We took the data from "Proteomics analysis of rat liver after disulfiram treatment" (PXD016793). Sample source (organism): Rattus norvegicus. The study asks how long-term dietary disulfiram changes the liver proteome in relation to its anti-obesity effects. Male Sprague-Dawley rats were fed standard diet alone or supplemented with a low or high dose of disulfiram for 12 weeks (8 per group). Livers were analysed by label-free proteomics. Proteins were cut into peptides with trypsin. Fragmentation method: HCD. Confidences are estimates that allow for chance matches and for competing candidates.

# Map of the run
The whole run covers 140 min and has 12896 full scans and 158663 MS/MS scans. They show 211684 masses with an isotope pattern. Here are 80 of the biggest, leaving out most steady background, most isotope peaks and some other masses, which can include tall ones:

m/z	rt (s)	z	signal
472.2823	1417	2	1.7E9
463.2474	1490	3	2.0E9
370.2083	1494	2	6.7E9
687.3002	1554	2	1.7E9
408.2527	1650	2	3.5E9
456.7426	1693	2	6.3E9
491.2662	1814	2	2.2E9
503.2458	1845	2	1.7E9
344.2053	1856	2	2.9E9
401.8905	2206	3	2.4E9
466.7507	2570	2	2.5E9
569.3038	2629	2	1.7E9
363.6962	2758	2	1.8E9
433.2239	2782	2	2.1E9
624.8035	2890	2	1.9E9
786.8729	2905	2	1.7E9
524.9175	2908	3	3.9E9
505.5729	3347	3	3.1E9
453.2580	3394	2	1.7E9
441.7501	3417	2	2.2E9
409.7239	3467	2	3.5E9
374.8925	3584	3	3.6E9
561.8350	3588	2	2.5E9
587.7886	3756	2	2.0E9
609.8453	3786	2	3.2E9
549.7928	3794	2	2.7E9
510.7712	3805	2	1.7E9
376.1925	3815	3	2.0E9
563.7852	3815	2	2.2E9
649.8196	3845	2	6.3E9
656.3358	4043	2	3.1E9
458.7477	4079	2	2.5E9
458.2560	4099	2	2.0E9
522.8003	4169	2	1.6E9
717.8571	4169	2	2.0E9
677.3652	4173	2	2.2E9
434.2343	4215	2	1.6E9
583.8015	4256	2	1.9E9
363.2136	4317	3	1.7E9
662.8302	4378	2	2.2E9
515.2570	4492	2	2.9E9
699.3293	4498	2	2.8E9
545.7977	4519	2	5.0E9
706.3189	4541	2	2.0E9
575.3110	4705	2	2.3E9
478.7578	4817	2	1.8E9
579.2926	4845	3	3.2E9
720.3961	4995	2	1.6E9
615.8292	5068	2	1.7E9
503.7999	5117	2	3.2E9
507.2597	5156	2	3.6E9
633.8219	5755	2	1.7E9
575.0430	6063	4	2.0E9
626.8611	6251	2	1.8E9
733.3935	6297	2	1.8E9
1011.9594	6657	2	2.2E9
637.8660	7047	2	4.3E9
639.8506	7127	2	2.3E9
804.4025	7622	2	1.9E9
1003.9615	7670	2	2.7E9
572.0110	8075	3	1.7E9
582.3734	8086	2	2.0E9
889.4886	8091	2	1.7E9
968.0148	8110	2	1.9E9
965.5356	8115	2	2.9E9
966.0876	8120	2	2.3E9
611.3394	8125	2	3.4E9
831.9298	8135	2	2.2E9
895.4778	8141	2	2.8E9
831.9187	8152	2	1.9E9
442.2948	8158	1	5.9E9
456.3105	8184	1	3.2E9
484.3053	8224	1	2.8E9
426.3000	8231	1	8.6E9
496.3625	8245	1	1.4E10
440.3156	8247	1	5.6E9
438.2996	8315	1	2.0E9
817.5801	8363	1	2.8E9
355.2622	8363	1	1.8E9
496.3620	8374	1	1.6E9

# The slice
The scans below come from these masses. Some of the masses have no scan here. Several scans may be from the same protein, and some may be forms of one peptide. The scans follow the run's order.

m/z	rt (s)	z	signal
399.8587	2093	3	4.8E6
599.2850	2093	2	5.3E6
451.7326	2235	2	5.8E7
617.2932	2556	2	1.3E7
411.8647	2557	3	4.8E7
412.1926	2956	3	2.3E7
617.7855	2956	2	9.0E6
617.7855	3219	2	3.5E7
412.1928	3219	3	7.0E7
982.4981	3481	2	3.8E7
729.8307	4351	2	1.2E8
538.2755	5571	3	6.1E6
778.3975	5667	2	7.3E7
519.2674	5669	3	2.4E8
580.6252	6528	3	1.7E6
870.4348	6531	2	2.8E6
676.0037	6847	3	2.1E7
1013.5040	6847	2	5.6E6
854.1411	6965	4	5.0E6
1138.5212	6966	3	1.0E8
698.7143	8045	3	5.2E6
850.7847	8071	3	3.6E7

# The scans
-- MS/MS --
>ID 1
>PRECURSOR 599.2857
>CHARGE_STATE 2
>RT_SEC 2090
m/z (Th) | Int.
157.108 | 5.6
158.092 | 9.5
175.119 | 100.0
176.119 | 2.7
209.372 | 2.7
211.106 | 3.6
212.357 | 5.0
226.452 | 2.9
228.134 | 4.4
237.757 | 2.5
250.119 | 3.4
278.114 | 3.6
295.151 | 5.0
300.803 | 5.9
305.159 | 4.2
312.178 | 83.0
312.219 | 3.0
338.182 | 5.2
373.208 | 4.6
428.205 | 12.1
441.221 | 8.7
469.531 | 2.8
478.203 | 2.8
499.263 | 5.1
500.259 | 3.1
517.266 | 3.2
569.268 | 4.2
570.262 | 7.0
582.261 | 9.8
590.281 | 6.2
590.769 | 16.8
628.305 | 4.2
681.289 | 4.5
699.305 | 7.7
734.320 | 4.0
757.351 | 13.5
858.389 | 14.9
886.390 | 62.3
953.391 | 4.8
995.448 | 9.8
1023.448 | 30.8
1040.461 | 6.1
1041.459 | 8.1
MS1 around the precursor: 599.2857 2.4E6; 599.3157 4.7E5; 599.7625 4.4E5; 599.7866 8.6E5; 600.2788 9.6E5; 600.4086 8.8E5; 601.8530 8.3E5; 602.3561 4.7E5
Assigned peaks: y1-H2O+ = 157.108, y1-NH3+ = 158.092, y1+ = 175.119, b2-NH3+ = 211.106, b2+ = 228.134, y2-NH3+ = 295.151, y2+ = 312.178, y6++ = 428.205, y3+ = 441.221, b4+ = 499.263, y4+ = 570.262, p-H2O++ = 590.281, p-NH3++ = 590.769, b5+ = 628.305, y5-H2O+ = 681.289, y5+ = 699.305, b6+ = 757.351, a7+ = 858.389, b7+ = 886.390, a8+ = 995.448, b8+ = 1023.448
Suggested sequence: LNDREEEHR
ID confidence: 99%

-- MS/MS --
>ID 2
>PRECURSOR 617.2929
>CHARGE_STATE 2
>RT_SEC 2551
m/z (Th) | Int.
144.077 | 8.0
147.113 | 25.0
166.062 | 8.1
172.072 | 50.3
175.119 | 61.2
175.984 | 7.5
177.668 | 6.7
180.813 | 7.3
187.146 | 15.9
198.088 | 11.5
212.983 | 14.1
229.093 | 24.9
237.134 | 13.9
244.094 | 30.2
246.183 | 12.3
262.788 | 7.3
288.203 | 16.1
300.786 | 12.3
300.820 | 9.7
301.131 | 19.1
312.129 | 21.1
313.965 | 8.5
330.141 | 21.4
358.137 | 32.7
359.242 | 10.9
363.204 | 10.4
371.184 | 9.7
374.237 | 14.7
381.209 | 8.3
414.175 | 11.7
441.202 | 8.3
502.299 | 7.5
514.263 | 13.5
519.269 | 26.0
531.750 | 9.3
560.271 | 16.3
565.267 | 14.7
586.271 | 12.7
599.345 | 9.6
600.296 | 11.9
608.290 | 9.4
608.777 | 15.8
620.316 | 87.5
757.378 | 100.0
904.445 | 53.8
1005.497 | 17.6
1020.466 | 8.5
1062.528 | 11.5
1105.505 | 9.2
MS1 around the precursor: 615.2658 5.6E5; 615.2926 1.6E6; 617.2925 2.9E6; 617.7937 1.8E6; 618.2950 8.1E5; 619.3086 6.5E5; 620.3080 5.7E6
Assigned peaks: a2+ = 144.077, b2+ = 172.072, y1+ = 175.119, b3+ = 229.093, y2+ = 288.203, b4-H2O+ = 312.129, b4+ = 330.141, y3+ = 359.242, y4+ = 519.269, y10++ = 560.271, p-H2O++ = 608.290, p-NH3++ = 608.777, y5+ = 620.316, y6+ = 757.378, y7+ = 904.445, y8+ = 1005.497, y9+ = 1062.528
Suggested sequence: NGGTFHTC[Carbamidomethyl]ALR
ID confidence: 99%

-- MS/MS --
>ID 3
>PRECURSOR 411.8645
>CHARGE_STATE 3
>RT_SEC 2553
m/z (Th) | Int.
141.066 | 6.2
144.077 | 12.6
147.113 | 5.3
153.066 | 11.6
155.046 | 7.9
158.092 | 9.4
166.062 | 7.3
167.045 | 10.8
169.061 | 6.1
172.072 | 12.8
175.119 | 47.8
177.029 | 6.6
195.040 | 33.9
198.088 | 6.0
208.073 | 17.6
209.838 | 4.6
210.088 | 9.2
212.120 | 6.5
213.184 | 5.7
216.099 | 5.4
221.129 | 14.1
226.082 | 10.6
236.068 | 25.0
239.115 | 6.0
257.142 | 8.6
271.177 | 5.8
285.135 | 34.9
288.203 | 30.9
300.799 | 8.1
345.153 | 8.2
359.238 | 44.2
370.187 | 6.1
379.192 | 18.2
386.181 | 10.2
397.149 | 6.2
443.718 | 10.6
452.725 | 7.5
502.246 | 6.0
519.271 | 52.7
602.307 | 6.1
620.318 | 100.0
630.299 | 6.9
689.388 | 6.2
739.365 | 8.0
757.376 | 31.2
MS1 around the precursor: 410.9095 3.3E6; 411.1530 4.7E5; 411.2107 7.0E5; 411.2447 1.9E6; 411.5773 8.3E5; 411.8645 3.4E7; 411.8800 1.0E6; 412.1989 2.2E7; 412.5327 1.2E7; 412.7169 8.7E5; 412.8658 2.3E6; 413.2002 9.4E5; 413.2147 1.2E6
Same neutral mass as scan 2, at another charge and at about the same time. Shared peaks include scan 2's b2+, y1+, y2+, y3+, y4+, y5+ and y6+.
Assigned peaks: a2+ = 144.077, b2-NH3+ = 155.046, y1-NH3+ = 158.092, b2+ = 172.072, y1+ = 175.119, int(GGT-H2O) = 198.088, int(GGT) = 216.099, int(HT) = 239.115, y2-NH3+ = 271.177, int(FH) = 285.135, y2+ = 288.203, y3+ = 359.238, y6-H2O++ = 370.187, y6++ = 379.192, int(TFH) = 386.181, y7-H2O++ = 443.718, y7++ = 452.725, y4-NH3+ = 502.246, y4+ = 519.271, y5-H2O+ = 602.307, y5+ = 620.318, y6-H2O+ = 739.365, y6+ = 757.376
Suggested sequence: NGGTFHTC[Carbamidomethyl]ALR
ID confidence: 99%

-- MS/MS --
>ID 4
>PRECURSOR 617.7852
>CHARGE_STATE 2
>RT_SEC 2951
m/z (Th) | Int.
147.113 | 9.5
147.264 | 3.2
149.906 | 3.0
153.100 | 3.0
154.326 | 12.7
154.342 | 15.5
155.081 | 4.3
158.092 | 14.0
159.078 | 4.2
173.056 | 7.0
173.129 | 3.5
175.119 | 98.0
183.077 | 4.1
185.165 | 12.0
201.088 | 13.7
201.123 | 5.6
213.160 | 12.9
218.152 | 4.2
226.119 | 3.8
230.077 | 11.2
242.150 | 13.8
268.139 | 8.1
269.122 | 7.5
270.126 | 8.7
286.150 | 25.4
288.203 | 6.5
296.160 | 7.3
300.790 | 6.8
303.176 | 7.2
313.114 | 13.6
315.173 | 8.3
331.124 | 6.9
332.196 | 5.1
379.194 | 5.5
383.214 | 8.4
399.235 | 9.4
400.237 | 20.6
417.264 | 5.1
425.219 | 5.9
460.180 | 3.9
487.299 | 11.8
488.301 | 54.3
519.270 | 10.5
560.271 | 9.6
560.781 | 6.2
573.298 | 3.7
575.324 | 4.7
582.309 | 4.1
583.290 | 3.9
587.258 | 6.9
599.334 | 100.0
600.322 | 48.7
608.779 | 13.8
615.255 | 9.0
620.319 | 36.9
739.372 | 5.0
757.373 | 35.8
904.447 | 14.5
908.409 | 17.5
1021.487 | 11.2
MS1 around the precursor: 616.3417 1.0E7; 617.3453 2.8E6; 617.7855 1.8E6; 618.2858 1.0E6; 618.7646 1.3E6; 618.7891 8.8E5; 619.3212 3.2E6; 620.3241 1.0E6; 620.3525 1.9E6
Relative to scan 3, this peptide measures about 0.98 Da heavier. Shared peaks include scan 3's y1+, y2+, y4+, y5+, y6+ and y6++. Shifted by that mass: that scan's b2+ to 173.056.
Assigned peaks: y1-NH3+ = 158.092, b2+ = 173.056, y1+ = 175.119, b3+ = 230.077, y2+ = 288.203, b4-H2O+ = 313.114, b4+ = 331.124, y6++ = 379.194, b5-H2O+ = 460.180, y4+ = 519.270, y10++ = 560.271, a6+ = 587.258, p-H2O++ = 608.779, b6+ = 615.255, y5+ = 620.319, y6-H2O+ = 739.372, y6+ = 757.373, y7+ = 904.447
Suggested sequence: N[Deamidated]GGTFHTC[Carbamidomethyl]ALR
ID confidence: 99%

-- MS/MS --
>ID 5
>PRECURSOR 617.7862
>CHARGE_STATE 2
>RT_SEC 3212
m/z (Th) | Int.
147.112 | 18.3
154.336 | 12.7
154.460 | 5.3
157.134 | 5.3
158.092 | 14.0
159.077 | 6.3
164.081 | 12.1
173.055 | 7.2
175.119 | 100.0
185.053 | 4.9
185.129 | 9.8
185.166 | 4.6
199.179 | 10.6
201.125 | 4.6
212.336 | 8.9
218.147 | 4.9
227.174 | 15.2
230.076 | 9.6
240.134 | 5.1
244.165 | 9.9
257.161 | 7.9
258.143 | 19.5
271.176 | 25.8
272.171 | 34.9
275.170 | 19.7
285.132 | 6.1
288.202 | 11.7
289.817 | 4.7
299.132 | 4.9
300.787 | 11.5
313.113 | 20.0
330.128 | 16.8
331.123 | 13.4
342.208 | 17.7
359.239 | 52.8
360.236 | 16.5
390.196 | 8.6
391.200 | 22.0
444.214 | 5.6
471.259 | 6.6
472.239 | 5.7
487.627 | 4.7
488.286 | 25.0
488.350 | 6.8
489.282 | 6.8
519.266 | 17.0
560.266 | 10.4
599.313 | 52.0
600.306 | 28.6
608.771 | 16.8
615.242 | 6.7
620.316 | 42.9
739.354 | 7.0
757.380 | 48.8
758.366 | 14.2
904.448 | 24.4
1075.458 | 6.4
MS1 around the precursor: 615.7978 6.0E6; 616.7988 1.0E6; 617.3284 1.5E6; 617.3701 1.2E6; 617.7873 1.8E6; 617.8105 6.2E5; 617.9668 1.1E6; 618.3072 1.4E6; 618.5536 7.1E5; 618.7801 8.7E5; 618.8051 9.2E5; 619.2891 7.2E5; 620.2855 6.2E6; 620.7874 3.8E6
The same precursor as scan 4, but 4 min later. The peaks in common include that scan's b6+, y1+, y2+, y4+, y5+, y6+, y7+ and y10++.
Assigned peaks: int(AL-CO) = 157.134, y1-NH3+ = 158.092, int(GT) = 159.077, b2+ = 173.055, y1+ = 175.119, int(AL) = 185.129, b3+ = 230.076, y2-NH3+ = 271.176, int(FH) = 285.132, y2+ = 288.202, b4-H2O+ = 313.113, b4+ = 331.123, y3-NH3+ = 342.208, y3+ = 359.239, y7-NH3++ = 444.214, y4+ = 519.266, y10++ = 560.266, p-H2O++ = 608.771, b6+ = 615.242, y5+ = 620.316, y6-H2O+ = 739.354, y6+ = 757.380, y7+ = 904.448
Suggested sequence: N[Deamidated]GGTFHTC[Carbamidomethyl]ALR
ID confidence: 99%

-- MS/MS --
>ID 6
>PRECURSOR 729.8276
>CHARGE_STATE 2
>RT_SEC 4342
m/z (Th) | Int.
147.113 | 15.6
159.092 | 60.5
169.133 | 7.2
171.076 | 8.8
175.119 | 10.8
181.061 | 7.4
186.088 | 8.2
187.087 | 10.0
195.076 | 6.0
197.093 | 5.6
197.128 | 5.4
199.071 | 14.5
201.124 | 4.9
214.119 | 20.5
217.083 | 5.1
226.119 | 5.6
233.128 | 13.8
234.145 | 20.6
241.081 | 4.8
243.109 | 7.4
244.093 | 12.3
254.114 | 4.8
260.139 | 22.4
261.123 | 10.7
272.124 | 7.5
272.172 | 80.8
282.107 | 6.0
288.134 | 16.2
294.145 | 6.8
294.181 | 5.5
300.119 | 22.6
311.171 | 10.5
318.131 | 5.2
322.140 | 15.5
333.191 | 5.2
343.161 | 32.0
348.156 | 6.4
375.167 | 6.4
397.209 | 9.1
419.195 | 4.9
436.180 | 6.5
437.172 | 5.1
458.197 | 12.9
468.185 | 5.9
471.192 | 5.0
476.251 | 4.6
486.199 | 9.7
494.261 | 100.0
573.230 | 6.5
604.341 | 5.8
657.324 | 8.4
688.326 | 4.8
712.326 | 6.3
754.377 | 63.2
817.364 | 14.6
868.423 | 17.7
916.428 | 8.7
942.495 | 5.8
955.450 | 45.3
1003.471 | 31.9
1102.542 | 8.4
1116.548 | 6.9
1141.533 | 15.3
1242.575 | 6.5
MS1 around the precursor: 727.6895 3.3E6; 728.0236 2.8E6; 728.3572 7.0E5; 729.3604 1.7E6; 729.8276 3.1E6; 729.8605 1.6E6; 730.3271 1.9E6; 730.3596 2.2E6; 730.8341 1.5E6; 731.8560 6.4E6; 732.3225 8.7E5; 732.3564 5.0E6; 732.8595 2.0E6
Assigned peaks: y1+ = 147.113, W immonium = 159.092, b2-H2O+ = 199.071, b2+ = 217.083, int(PY-CO) = 233.128, y2+ = 234.145, int(TW-CO) = 260.139, int(PY) = 261.123, int(TW) = 288.134, b3-H2O+ = 300.119, b3+ = 318.131, int(PYS) = 348.156, int(STW) = 375.167, y3+ = 397.209, y4-H2O+ = 476.251, b4-H2O+ = 486.199, y4+ = 494.261, b5-H2O+ = 573.230, y5+ = 657.324, y6+ = 754.377, y7+ = 868.423, y8+ = 955.450, y9+ = 1141.533, y10+ = 1242.575
Suggested sequence: ESTWSNPYPYSK
ID confidence: 99%

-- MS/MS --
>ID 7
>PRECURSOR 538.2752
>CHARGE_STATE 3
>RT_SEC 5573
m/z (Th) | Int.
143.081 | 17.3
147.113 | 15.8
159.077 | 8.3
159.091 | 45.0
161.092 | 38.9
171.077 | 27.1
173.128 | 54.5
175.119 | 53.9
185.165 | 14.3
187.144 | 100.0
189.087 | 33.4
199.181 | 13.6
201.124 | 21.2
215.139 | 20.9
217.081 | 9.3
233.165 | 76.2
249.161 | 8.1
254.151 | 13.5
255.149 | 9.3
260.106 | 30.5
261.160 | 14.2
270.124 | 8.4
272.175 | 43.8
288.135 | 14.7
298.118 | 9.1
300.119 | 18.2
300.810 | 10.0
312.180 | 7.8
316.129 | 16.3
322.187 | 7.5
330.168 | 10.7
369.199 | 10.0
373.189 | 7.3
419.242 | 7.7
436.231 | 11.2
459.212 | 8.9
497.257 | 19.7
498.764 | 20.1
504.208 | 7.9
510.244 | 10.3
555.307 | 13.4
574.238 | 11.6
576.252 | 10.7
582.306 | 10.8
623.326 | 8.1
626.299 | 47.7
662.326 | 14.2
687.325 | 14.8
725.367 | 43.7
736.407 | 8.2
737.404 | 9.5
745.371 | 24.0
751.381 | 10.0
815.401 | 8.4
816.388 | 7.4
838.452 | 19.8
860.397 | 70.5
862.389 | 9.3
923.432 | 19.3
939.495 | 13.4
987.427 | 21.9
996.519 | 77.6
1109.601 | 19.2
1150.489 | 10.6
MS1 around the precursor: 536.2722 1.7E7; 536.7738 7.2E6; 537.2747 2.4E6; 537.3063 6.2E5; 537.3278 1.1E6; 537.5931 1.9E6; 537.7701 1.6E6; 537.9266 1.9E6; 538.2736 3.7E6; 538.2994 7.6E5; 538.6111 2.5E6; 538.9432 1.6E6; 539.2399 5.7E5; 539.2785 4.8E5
Assigned peaks: W immonium = 159.091, a2+ = 161.092, b2-H2O+ = 171.077, y1+ = 175.119, b2+ = 189.087, b3-H2O+ = 300.119, y2+ = 369.199, y3+ = 497.257, y8++ = 498.764, b4+ = 504.208, y9++ = 555.307, y4+ = 626.299, y5+ = 725.367, y6+ = 838.452, y7+ = 939.495, y8+ = 996.519, y9+ = 1109.601
Suggested sequence: TSEWIGTLVEQH[Carbamidomethyl]R
ID confidence: 75%
Runners-up: none of these - 25%

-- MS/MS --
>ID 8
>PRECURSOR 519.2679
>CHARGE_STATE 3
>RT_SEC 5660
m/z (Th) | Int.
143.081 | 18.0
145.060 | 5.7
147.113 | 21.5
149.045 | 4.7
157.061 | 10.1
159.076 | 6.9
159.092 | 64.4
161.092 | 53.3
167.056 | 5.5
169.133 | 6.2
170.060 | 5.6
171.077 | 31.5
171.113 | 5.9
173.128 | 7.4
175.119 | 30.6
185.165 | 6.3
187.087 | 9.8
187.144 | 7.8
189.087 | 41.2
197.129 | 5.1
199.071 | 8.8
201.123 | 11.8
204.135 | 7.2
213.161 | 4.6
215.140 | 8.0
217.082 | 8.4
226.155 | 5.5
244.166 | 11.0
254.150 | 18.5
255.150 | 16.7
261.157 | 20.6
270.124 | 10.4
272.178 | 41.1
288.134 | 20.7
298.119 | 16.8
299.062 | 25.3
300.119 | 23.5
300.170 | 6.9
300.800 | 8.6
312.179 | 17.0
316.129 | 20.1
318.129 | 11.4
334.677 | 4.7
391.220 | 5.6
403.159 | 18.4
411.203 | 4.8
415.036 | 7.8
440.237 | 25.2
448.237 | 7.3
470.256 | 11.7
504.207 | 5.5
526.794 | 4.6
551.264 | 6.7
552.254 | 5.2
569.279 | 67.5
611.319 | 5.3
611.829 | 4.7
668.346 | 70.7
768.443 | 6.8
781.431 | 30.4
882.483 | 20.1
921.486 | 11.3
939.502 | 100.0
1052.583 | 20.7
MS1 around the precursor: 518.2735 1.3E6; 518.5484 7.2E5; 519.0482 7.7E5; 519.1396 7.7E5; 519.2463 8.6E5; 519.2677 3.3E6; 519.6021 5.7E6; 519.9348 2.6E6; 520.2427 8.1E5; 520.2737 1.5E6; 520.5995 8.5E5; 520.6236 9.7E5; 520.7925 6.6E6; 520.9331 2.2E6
Assigned peaks: int(GT) = 159.076, W immonium = 159.092, a2+ = 161.092, b2-H2O+ = 171.077, int(IG) = 171.113, y1+ = 175.119, int(LV-CO) = 185.165, int(TL-CO) = 187.144, b2+ = 189.087, int(TL-H2O) = 197.129, int(SE-H2O) = 199.071, int(LV) = 213.161, int(TL) = 215.140, int(SE) = 217.082, int(WI-CO) = 272.178, int(EW-CO) = 288.134, int(EW-H2O) = 298.119, b3-H2O+ = 300.119, int(WI) = 300.170, y2+ = 312.179, int(EW) = 316.129, b3+ = 318.129, y5++ = 334.677, y6++ = 391.220, int(SEW) = 403.159, y3+ = 440.237, y8++ = 470.256, b4+ = 504.207, y9++ = 526.794, y4-H2O+ = 551.264, y4-NH3+ = 552.254, y4+ = 569.279, y10-NH3++ = 611.319, y5+ = 668.346, y6+ = 781.431, y7+ = 882.483, y8-H2O+ = 921.486, y8+ = 939.502, y9+ = 1052.583
Suggested sequence: TSEWIGTLVEQHR
ID confidence: 99%

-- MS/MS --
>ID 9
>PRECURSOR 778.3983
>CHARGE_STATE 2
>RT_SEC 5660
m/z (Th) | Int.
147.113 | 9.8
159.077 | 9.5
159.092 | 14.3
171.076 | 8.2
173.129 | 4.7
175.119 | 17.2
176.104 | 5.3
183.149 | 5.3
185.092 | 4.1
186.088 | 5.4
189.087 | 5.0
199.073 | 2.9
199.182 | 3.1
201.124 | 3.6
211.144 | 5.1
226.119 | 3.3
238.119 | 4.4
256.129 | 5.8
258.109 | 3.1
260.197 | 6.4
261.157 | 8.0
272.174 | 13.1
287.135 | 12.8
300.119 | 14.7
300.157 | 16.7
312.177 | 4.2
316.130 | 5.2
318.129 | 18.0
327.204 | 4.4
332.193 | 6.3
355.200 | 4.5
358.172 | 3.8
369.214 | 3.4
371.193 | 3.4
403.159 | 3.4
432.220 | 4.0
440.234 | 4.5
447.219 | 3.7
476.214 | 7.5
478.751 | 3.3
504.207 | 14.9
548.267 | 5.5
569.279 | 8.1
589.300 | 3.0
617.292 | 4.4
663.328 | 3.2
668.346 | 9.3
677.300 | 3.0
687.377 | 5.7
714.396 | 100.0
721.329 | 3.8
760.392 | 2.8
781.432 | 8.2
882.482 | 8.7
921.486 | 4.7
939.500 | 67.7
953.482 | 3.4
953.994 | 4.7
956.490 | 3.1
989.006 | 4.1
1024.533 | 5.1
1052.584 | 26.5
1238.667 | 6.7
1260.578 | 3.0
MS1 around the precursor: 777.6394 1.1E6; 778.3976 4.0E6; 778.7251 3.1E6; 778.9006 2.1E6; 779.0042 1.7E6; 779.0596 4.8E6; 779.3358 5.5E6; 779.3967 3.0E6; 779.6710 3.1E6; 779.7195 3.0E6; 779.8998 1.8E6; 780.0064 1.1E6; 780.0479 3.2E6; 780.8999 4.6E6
Same neutral mass as scan 8, in a different charge state and at about the same time. The peaks in common include scan 8's y2+, y3+, y4+, y5+, y6+, y7+, y8+ and y9+.
Assigned peaks: int(GT) = 159.077, W immonium = 159.092, b2-H2O+ = 171.076, y1+ = 175.119, b2+ = 189.087, int(EQ) = 258.109, b3-H2O+ = 300.119, y2+ = 312.177, int(EW) = 316.130, b3+ = 318.129, int(SEW) = 403.159, y3+ = 440.234, a4+ = 476.214, b4+ = 504.207, y4+ = 569.279, a5+ = 589.300, b5+ = 617.292, y5+ = 668.346, y6+ = 781.432, y7+ = 882.482, y8-H2O+ = 921.486, y8+ = 939.500, y9+ = 1052.584, y10+ = 1238.667
Suggested sequence: TSEWIGTLVEQHR
ID confidence: 99%

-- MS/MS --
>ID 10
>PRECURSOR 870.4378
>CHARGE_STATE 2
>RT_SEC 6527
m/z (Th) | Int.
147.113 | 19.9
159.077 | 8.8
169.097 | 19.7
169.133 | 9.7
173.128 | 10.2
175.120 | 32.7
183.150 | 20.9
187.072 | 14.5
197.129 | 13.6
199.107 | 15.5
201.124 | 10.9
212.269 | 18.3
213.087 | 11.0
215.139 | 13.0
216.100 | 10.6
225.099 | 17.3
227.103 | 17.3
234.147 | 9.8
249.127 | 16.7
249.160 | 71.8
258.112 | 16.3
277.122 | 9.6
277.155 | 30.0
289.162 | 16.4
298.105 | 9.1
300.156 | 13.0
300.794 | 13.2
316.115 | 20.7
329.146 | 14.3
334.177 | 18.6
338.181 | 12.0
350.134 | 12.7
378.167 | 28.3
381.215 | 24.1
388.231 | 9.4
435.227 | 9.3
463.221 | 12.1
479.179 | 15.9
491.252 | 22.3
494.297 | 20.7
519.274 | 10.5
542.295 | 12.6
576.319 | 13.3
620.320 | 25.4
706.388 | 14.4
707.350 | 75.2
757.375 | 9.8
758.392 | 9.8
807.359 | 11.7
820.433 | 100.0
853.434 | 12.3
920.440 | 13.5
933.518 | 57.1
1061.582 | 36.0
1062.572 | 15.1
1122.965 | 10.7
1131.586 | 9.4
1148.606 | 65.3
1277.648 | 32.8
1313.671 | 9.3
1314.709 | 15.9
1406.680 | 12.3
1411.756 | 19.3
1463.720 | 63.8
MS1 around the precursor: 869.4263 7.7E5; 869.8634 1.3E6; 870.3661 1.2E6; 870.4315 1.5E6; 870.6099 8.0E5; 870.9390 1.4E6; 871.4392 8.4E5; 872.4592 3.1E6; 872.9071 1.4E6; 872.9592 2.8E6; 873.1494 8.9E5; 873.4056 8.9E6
Assigned peaks: int(GE-CO) = 159.077, int(IS-CO) = 173.128, y1+ = 175.120, int(GE) = 187.072, int(IS) = 201.124, int(SQ) = 216.100, a2+ = 249.160, b2+ = 277.155, y2+ = 289.162, int(GEE-H2O) = 298.105, int(GEE) = 316.115, b3+ = 334.177, int(YGE) = 350.134, y3+ = 388.231, a4+ = 435.227, b4+ = 463.221, int(YGEE) = 479.179, y4+ = 519.274, y5+ = 620.320, y6+ = 707.350, b7+ = 807.359, y7+ = 820.433, b8+ = 920.440, y8+ = 933.518, y9+ = 1061.582, y10-NH3+ = 1131.586, y10+ = 1148.606, y11+ = 1277.648, y12+ = 1406.680, y13+ = 1463.720
Suggested sequence: IYGEESQIISTMVNR
ID confidence: 99%

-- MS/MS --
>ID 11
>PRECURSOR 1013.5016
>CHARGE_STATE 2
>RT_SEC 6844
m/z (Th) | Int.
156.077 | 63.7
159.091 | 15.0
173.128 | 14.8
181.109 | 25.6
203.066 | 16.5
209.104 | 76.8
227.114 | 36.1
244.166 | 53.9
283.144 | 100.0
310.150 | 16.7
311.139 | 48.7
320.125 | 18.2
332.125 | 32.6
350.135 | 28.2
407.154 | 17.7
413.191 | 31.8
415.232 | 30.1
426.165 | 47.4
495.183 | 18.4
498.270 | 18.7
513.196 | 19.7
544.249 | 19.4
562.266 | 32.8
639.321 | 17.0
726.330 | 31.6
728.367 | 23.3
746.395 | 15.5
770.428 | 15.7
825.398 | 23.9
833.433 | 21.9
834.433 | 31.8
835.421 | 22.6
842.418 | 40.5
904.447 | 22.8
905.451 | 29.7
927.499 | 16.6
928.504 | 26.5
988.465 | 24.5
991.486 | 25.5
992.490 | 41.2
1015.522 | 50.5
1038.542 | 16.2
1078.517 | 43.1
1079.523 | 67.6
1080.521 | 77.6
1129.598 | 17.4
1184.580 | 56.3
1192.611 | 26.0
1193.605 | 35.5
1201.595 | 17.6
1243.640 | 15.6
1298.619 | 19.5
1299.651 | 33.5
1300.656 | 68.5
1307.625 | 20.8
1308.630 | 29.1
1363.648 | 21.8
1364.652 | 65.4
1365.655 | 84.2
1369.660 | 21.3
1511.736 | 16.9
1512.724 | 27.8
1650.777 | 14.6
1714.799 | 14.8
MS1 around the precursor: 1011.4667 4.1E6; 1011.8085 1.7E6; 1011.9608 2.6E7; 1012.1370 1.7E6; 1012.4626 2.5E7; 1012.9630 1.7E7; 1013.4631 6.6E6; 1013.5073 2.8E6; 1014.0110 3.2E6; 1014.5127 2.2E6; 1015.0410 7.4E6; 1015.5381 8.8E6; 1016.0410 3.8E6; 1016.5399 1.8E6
Assigned peaks: y1+ = 156.077, W immonium = 159.091, a2+ = 181.109, b2+ = 209.104, y2+ = 227.114, b3+ = 310.150, y3+ = 413.191, b5+ = 544.249, b6-H2O+ = 639.321, y7+ = 726.330, b7+ = 728.367, y8+ = 825.398, b8+ = 842.418, y9+ = 988.465, b10+ = 1038.542, y11+ = 1184.580, b11+ = 1201.595, y12+ = 1298.619, b12+ = 1300.656, y13+ = 1369.660
Suggested sequence: HATFSIANPVYVGNAAWAH
ID confidence: 99%

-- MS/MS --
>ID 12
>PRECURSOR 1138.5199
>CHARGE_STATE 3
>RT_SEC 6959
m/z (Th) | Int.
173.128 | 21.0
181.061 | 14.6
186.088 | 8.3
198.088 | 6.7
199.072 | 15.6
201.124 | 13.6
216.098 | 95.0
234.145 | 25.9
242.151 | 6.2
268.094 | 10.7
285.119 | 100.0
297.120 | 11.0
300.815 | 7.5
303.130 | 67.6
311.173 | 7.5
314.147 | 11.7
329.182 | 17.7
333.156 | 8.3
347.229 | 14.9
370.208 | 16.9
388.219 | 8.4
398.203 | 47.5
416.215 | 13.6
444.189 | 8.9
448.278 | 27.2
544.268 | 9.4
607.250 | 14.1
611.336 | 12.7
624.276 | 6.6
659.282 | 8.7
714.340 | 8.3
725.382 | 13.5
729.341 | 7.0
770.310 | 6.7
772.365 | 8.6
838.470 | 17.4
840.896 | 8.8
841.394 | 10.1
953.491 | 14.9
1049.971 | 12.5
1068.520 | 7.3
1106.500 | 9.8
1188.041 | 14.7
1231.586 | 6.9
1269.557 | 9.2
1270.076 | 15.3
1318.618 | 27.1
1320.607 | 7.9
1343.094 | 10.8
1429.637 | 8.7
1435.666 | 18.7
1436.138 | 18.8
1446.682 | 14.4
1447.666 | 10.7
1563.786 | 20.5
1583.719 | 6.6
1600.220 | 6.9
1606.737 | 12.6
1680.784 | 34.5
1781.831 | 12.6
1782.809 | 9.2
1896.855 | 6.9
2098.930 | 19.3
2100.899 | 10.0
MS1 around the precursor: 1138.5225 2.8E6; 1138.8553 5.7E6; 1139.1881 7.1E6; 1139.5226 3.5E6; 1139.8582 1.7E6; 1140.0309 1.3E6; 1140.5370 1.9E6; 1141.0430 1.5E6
Assigned peaks: int(SI-CO) = 173.128, int(QG) = 186.088, b2-H2O+ = 198.088, b2-NH3+ = 199.072, int(SI) = 201.124, b2+ = 216.098, y2+ = 234.145, int(IQ) = 242.151, b3-H2O+ = 285.119, b3+ = 303.130, int(QSI-H2O) = 311.173, int(QGQ) = 314.147, int(QSI) = 329.182, int(GQF) = 333.156, y3+ = 347.229, a4+ = 388.219, b4-H2O+ = 398.203, b4+ = 416.215, y4+ = 448.278, b5+ = 544.268, y5+ = 611.336, y6+ = 725.382, b7+ = 729.341, y7+ = 838.470, y14++ = 840.896, y14++ M+1 = 841.394, y8+ = 953.491, y18++ = 1049.971, y9+ = 1068.520, y19++ = 1106.500, y20++ = 1188.041, y10+ = 1231.586, y21++ = 1269.557, y11+ = 1318.618, y22++ = 1343.094, y12-NH3+ = 1429.637, y24++ = 1435.666, y12+ = 1446.682, y13+ = 1583.719, y14+ = 1680.784, y15+ = 1781.831, y16+ = 1896.855, y18+ = 2098.930
Suggested sequence: SQSIQGQFYYISDDTPHQSYDDLNYTLSK
ID confidence: 99%

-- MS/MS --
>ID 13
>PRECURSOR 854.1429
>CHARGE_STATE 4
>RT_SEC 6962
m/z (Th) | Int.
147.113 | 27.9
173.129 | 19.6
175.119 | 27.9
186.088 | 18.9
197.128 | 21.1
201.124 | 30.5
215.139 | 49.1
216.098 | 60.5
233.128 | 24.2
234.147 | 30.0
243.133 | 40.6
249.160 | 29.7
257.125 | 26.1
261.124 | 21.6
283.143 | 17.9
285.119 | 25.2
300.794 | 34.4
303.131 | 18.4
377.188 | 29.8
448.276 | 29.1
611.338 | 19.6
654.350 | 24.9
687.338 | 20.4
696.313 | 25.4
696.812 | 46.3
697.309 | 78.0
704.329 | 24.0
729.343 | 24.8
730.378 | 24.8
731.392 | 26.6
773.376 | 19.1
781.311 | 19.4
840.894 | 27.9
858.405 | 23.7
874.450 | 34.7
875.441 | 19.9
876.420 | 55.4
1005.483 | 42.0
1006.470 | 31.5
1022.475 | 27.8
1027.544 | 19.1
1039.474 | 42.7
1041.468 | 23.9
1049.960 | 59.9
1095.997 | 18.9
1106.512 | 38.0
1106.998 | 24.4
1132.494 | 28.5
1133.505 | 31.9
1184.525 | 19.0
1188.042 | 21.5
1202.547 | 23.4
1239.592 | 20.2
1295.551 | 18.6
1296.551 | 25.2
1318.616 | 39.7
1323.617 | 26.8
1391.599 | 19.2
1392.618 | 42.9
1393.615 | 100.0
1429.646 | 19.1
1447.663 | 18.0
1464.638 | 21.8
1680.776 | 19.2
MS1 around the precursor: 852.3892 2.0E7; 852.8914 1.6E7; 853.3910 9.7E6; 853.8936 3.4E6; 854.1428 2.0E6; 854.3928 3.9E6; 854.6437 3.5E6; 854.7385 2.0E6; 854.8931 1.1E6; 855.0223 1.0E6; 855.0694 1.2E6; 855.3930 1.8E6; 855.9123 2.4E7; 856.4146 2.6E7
The same neutral mass as scan 12, at another charge and at about the same time. Recurring here: scan 12's y4+, y5+, y11+, y14+, y14++, y18++, y19++ and y20++.
Assigned peaks: y1+ = 147.113, int(SI-CO) = 173.129, int(QG) = 186.088, int(TL-H2O) = 197.128, int(SI) = 201.124, int(TL) = 215.139, b2+ = 216.098, y2+ = 234.147, b3-H2O+ = 285.119, b3+ = 303.131, y4+ = 448.276, y5+ = 611.338, b7+ = 729.343, y14++ = 840.894, b8-H2O+ = 858.405, b8+ = 876.420, b9-NH3+ = 1022.475, b9+ = 1039.474, y18-NH3++ = 1041.468, y18++ = 1049.960, y19++ = 1106.512, b10-H2O+ = 1184.525, y20++ = 1188.042, b10+ = 1202.547, y11+ = 1318.616, b24-NH3++ = 1393.615, y12-NH3+ = 1429.646, y14+ = 1680.776
Suggested sequence: SQSIQGQFYYISDDTPHQSYDDLNYTLSK
ID confidence: 90%

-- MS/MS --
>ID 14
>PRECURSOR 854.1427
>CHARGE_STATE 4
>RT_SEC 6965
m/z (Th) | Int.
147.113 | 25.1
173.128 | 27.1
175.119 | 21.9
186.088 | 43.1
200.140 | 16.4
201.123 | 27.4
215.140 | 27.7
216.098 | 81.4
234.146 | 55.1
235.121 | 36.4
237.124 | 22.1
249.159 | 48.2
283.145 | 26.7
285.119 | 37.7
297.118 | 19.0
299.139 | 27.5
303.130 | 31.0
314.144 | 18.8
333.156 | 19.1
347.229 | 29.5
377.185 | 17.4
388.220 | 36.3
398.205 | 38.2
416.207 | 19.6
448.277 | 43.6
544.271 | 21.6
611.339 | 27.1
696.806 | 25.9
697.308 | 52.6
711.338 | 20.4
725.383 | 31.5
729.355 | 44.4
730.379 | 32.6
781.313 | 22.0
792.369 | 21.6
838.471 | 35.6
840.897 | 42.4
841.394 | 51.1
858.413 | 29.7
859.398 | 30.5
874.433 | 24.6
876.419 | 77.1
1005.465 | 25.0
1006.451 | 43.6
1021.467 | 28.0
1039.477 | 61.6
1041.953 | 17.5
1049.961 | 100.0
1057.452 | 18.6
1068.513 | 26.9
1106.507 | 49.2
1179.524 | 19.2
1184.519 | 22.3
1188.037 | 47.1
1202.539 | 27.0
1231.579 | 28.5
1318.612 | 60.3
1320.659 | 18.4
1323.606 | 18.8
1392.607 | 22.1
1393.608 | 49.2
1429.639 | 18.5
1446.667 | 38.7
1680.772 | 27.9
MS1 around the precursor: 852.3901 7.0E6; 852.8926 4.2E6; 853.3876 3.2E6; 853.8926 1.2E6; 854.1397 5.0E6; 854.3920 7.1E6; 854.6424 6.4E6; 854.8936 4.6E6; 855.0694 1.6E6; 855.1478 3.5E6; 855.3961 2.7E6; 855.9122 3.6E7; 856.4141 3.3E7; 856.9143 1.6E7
Same precursor as scan 13 and at about the same time. The peaks in common include scan 13's y4+, y5+, y11+, y14+, y14++, y18++, y19++ and y20++.
Assigned peaks: y1+ = 147.113, int(SI-CO) = 173.128, int(QG) = 186.088, int(SI) = 201.123, int(TL) = 215.140, b2+ = 216.098, y2+ = 234.146, b3-H2O+ = 285.119, b3+ = 303.130, int(QGQ) = 314.144, int(GQF) = 333.156, y3+ = 347.229, a4+ = 388.220, b4-H2O+ = 398.205, b4+ = 416.207, y4+ = 448.277, b5+ = 544.271, y5+ = 611.339, b7-H2O+ = 711.338, y6+ = 725.383, b7+ = 729.355, y13++ = 792.369, y7+ = 838.471, y14++ = 840.897, y14++ M+1 = 841.394, b8-H2O+ = 858.413, b8-NH3+ = 859.398, b8+ = 876.419, y17++ = 1006.451, b9-H2O+ = 1021.467, b9+ = 1039.477, y18++ = 1049.961, y9+ = 1068.513, y19++ = 1106.507, y20-NH3++ = 1179.524, b10-H2O+ = 1184.519, y20++ = 1188.037, b10+ = 1202.539, y10+ = 1231.579, y11+ = 1318.612, b24-NH3++ = 1393.608, y12-NH3+ = 1429.639, y12+ = 1446.667, y14+ = 1680.772
Suggested sequence: SQSIQGQFYYISDDTPHQSYDDLNYTLSK
ID confidence: 99%

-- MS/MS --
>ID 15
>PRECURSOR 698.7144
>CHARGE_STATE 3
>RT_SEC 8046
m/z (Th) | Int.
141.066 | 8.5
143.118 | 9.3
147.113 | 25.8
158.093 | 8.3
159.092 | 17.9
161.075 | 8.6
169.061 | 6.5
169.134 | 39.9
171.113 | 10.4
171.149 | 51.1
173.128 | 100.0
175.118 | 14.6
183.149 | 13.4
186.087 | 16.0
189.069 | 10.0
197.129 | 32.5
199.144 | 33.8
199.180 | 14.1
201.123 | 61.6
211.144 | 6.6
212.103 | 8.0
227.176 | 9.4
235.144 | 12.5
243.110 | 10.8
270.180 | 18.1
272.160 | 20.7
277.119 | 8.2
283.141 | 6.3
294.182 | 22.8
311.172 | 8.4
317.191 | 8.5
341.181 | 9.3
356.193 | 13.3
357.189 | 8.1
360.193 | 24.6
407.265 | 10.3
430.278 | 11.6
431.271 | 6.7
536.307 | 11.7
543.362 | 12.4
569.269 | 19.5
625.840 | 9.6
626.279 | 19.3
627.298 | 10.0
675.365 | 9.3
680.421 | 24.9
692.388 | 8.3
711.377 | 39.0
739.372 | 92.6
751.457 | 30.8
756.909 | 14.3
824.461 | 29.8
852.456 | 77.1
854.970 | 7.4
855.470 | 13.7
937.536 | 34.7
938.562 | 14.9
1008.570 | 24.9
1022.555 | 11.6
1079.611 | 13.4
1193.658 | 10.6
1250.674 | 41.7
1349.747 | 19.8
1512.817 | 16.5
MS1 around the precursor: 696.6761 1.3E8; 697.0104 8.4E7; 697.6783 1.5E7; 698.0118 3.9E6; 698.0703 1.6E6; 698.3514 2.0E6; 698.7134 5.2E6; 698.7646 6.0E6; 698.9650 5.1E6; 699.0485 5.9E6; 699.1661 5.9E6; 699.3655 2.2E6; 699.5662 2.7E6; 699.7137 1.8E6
Assigned peaks: y1-NH3+ = 158.093, W immonium = 159.092, a2+ = 173.128, y1+ = 175.118, b2+ = 201.123, int(GNA) = 243.110, b3+ = 272.160, int(ANP) = 283.141, int(NPV) = 311.172, y3+ = 317.191, int(PVY) = 360.193, y4+ = 430.278, y5+ = 543.362, y12++ = 625.840, y13++ = 675.365, y6+ = 680.421, y7+ = 751.457, y14++ = 756.909, y16++ = 854.970, y16++ M+1 = 855.470, y8+ = 937.536, y9+ = 1008.570, y10+ = 1079.611, y11+ = 1193.658, y12+ = 1250.674, y13+ = 1349.747, y14+ = 1512.817
Suggested sequence: SIANPVYVGNAAWAHILAAR
ID confidence: 99%

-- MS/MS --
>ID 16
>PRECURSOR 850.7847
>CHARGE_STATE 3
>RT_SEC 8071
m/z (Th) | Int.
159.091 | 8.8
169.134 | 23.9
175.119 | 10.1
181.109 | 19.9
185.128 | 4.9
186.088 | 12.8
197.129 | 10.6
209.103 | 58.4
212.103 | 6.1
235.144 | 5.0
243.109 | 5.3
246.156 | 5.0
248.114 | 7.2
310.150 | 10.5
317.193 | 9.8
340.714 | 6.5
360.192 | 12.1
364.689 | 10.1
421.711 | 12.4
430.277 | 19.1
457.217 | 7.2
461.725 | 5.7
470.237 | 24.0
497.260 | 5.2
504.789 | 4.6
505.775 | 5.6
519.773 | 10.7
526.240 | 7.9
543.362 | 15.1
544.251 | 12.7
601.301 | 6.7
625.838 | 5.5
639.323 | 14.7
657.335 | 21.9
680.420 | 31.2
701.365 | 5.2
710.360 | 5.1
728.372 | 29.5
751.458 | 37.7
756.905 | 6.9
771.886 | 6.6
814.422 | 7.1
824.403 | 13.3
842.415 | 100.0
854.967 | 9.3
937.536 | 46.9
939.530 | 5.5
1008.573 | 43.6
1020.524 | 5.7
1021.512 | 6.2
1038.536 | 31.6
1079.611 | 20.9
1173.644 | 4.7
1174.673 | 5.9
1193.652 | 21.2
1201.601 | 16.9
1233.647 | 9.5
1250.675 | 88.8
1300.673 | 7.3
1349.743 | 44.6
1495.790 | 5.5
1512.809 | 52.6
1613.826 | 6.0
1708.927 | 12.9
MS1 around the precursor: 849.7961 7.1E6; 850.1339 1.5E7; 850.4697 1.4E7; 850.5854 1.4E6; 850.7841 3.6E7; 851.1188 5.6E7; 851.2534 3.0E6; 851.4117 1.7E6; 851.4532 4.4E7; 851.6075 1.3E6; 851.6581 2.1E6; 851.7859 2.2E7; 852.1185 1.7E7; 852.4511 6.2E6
Against scan 15, this peptide measures about 456.21 Da heavier. Recurring here: that scan's y10+, y11+, y12+, y12++, y13+, y14+, y14++ and y16++. Moved by the same mass: that scan's b2+ to 657.335 (b6+ here), b3+ to 728.372 (b7+ here).
Assigned peaks: W immonium = 159.091, int(PV-CO) = 169.134, y1+ = 175.119, a2+ = 181.109, int(IA) = 185.128, int(AN) = 186.088, int(PV) = 197.129, b2+ = 209.103, int(NP) = 212.103, int(GNA) = 243.109, y2+ = 246.156, b3+ = 310.150, y3+ = 317.193, y6++ = 340.714, int(PVY) = 360.192, b7++ = 364.689, b8++ = 421.711, y4+ = 430.277, b4+ = 457.217, b9-NH3++ = 461.725, b9++ = 470.237, y9++ = 504.789, b10++ = 519.773, b5-H2O+ = 526.240, y5+ = 543.362, b5+ = 544.251, b11++ = 601.301, y12++ = 625.838, b6-H2O+ = 639.323, b6+ = 657.335, y6+ = 680.420, b7-H2O+ = 710.360, b7+ = 728.372, y7+ = 751.458, y14++ = 756.905, b15++ = 771.886, a8+ = 814.422, b8-H2O+ = 824.403, b8+ = 842.415, y16++ = 854.967, y8+ = 937.536, y9+ = 1008.573, b10-H2O+ = 1020.524, b10-NH3+ = 1021.512, b10+ = 1038.536, y10+ = 1079.611, y11+ = 1193.652, b11+ = 1201.601, y12-NH3+ = 1233.647, y12+ = 1250.675, b12+ = 1300.673, y13+ = 1349.743, y14-NH3+ = 1495.790, y14+ = 1512.809, y16+ = 1708.927
Suggested sequence: HATFSIANPVYVGNAAWAHILAAR
ID confidence: 99%

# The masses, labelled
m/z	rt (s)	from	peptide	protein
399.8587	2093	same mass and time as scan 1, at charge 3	LNDREEEHR	Hsd3b5
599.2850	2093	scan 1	LNDREEEHR	Hsd3b5
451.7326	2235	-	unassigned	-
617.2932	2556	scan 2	NGGTFHTC[Carbamidomethyl]ALR	Hsd3b5
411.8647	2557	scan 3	NGGTFHTC[Carbamidomethyl]ALR	Hsd3b5
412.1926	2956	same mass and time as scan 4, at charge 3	N[Deamidated]GGTFHTC[Carbamidomethyl]ALR	Hsd3b5
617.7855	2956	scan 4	N[Deamidated]GGTFHTC[Carbamidomethyl]ALR	Hsd3b5
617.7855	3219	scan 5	N[Deamidated]GGTFHTC[Carbamidomethyl]ALR	Hsd3b5
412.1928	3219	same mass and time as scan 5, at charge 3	N[Deamidated]GGTFHTC[Carbamidomethyl]ALR	Hsd3b5
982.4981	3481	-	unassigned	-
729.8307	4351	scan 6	ESTWSNPYPYSK	Hsd3b5 (or a close relative)
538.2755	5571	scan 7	TSEWIGTLVEQH[Carbamidomethyl]R (uncertain)	Hsd3b5 (or a close relative), if the peptide is right
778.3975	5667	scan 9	TSEWIGTLVEQHR	Hsd3b5 (or a close relative)
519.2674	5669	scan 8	TSEWIGTLVEQHR	Hsd3b5 (or a close relative)
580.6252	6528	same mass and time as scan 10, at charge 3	IYGEESQIISTMVNR	Hsd3b5
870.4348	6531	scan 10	IYGEESQIISTMVNR	Hsd3b5
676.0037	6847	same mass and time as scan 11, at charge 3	HATFSIANPVYVGNAAWAH	Hsd3b5
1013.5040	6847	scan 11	HATFSIANPVYVGNAAWAH	Hsd3b5
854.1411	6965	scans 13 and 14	SQSIQGQFYYISDDTPHQSYDDLNYTLSK	Hsd3b5
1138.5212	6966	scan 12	SQSIQGQFYYISDDTPHQSYDDLNYTLSK	Hsd3b5
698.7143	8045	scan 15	SIANPVYVGNAAWAHILAAR	Hsd3b5
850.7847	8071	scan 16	HATFSIANPVYVGNAAWAHILAAR	Hsd3b5

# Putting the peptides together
- Scans 1, 2, 3, 4, 5, 6, 8, 9, 10, 11, 12, 13, 14, 15 and 16: 9 peptides of NADPH-dependent 3-keto-steroid reductase Hsd3b5 (Hsd3b5, P27364). These scans cover residues 139-159, 176-186, 190-204, 215-238, 246-274 and 353-365 of its 373 residues. 2 of the peptides could also come from a close relative. Scan 7 may belong here too.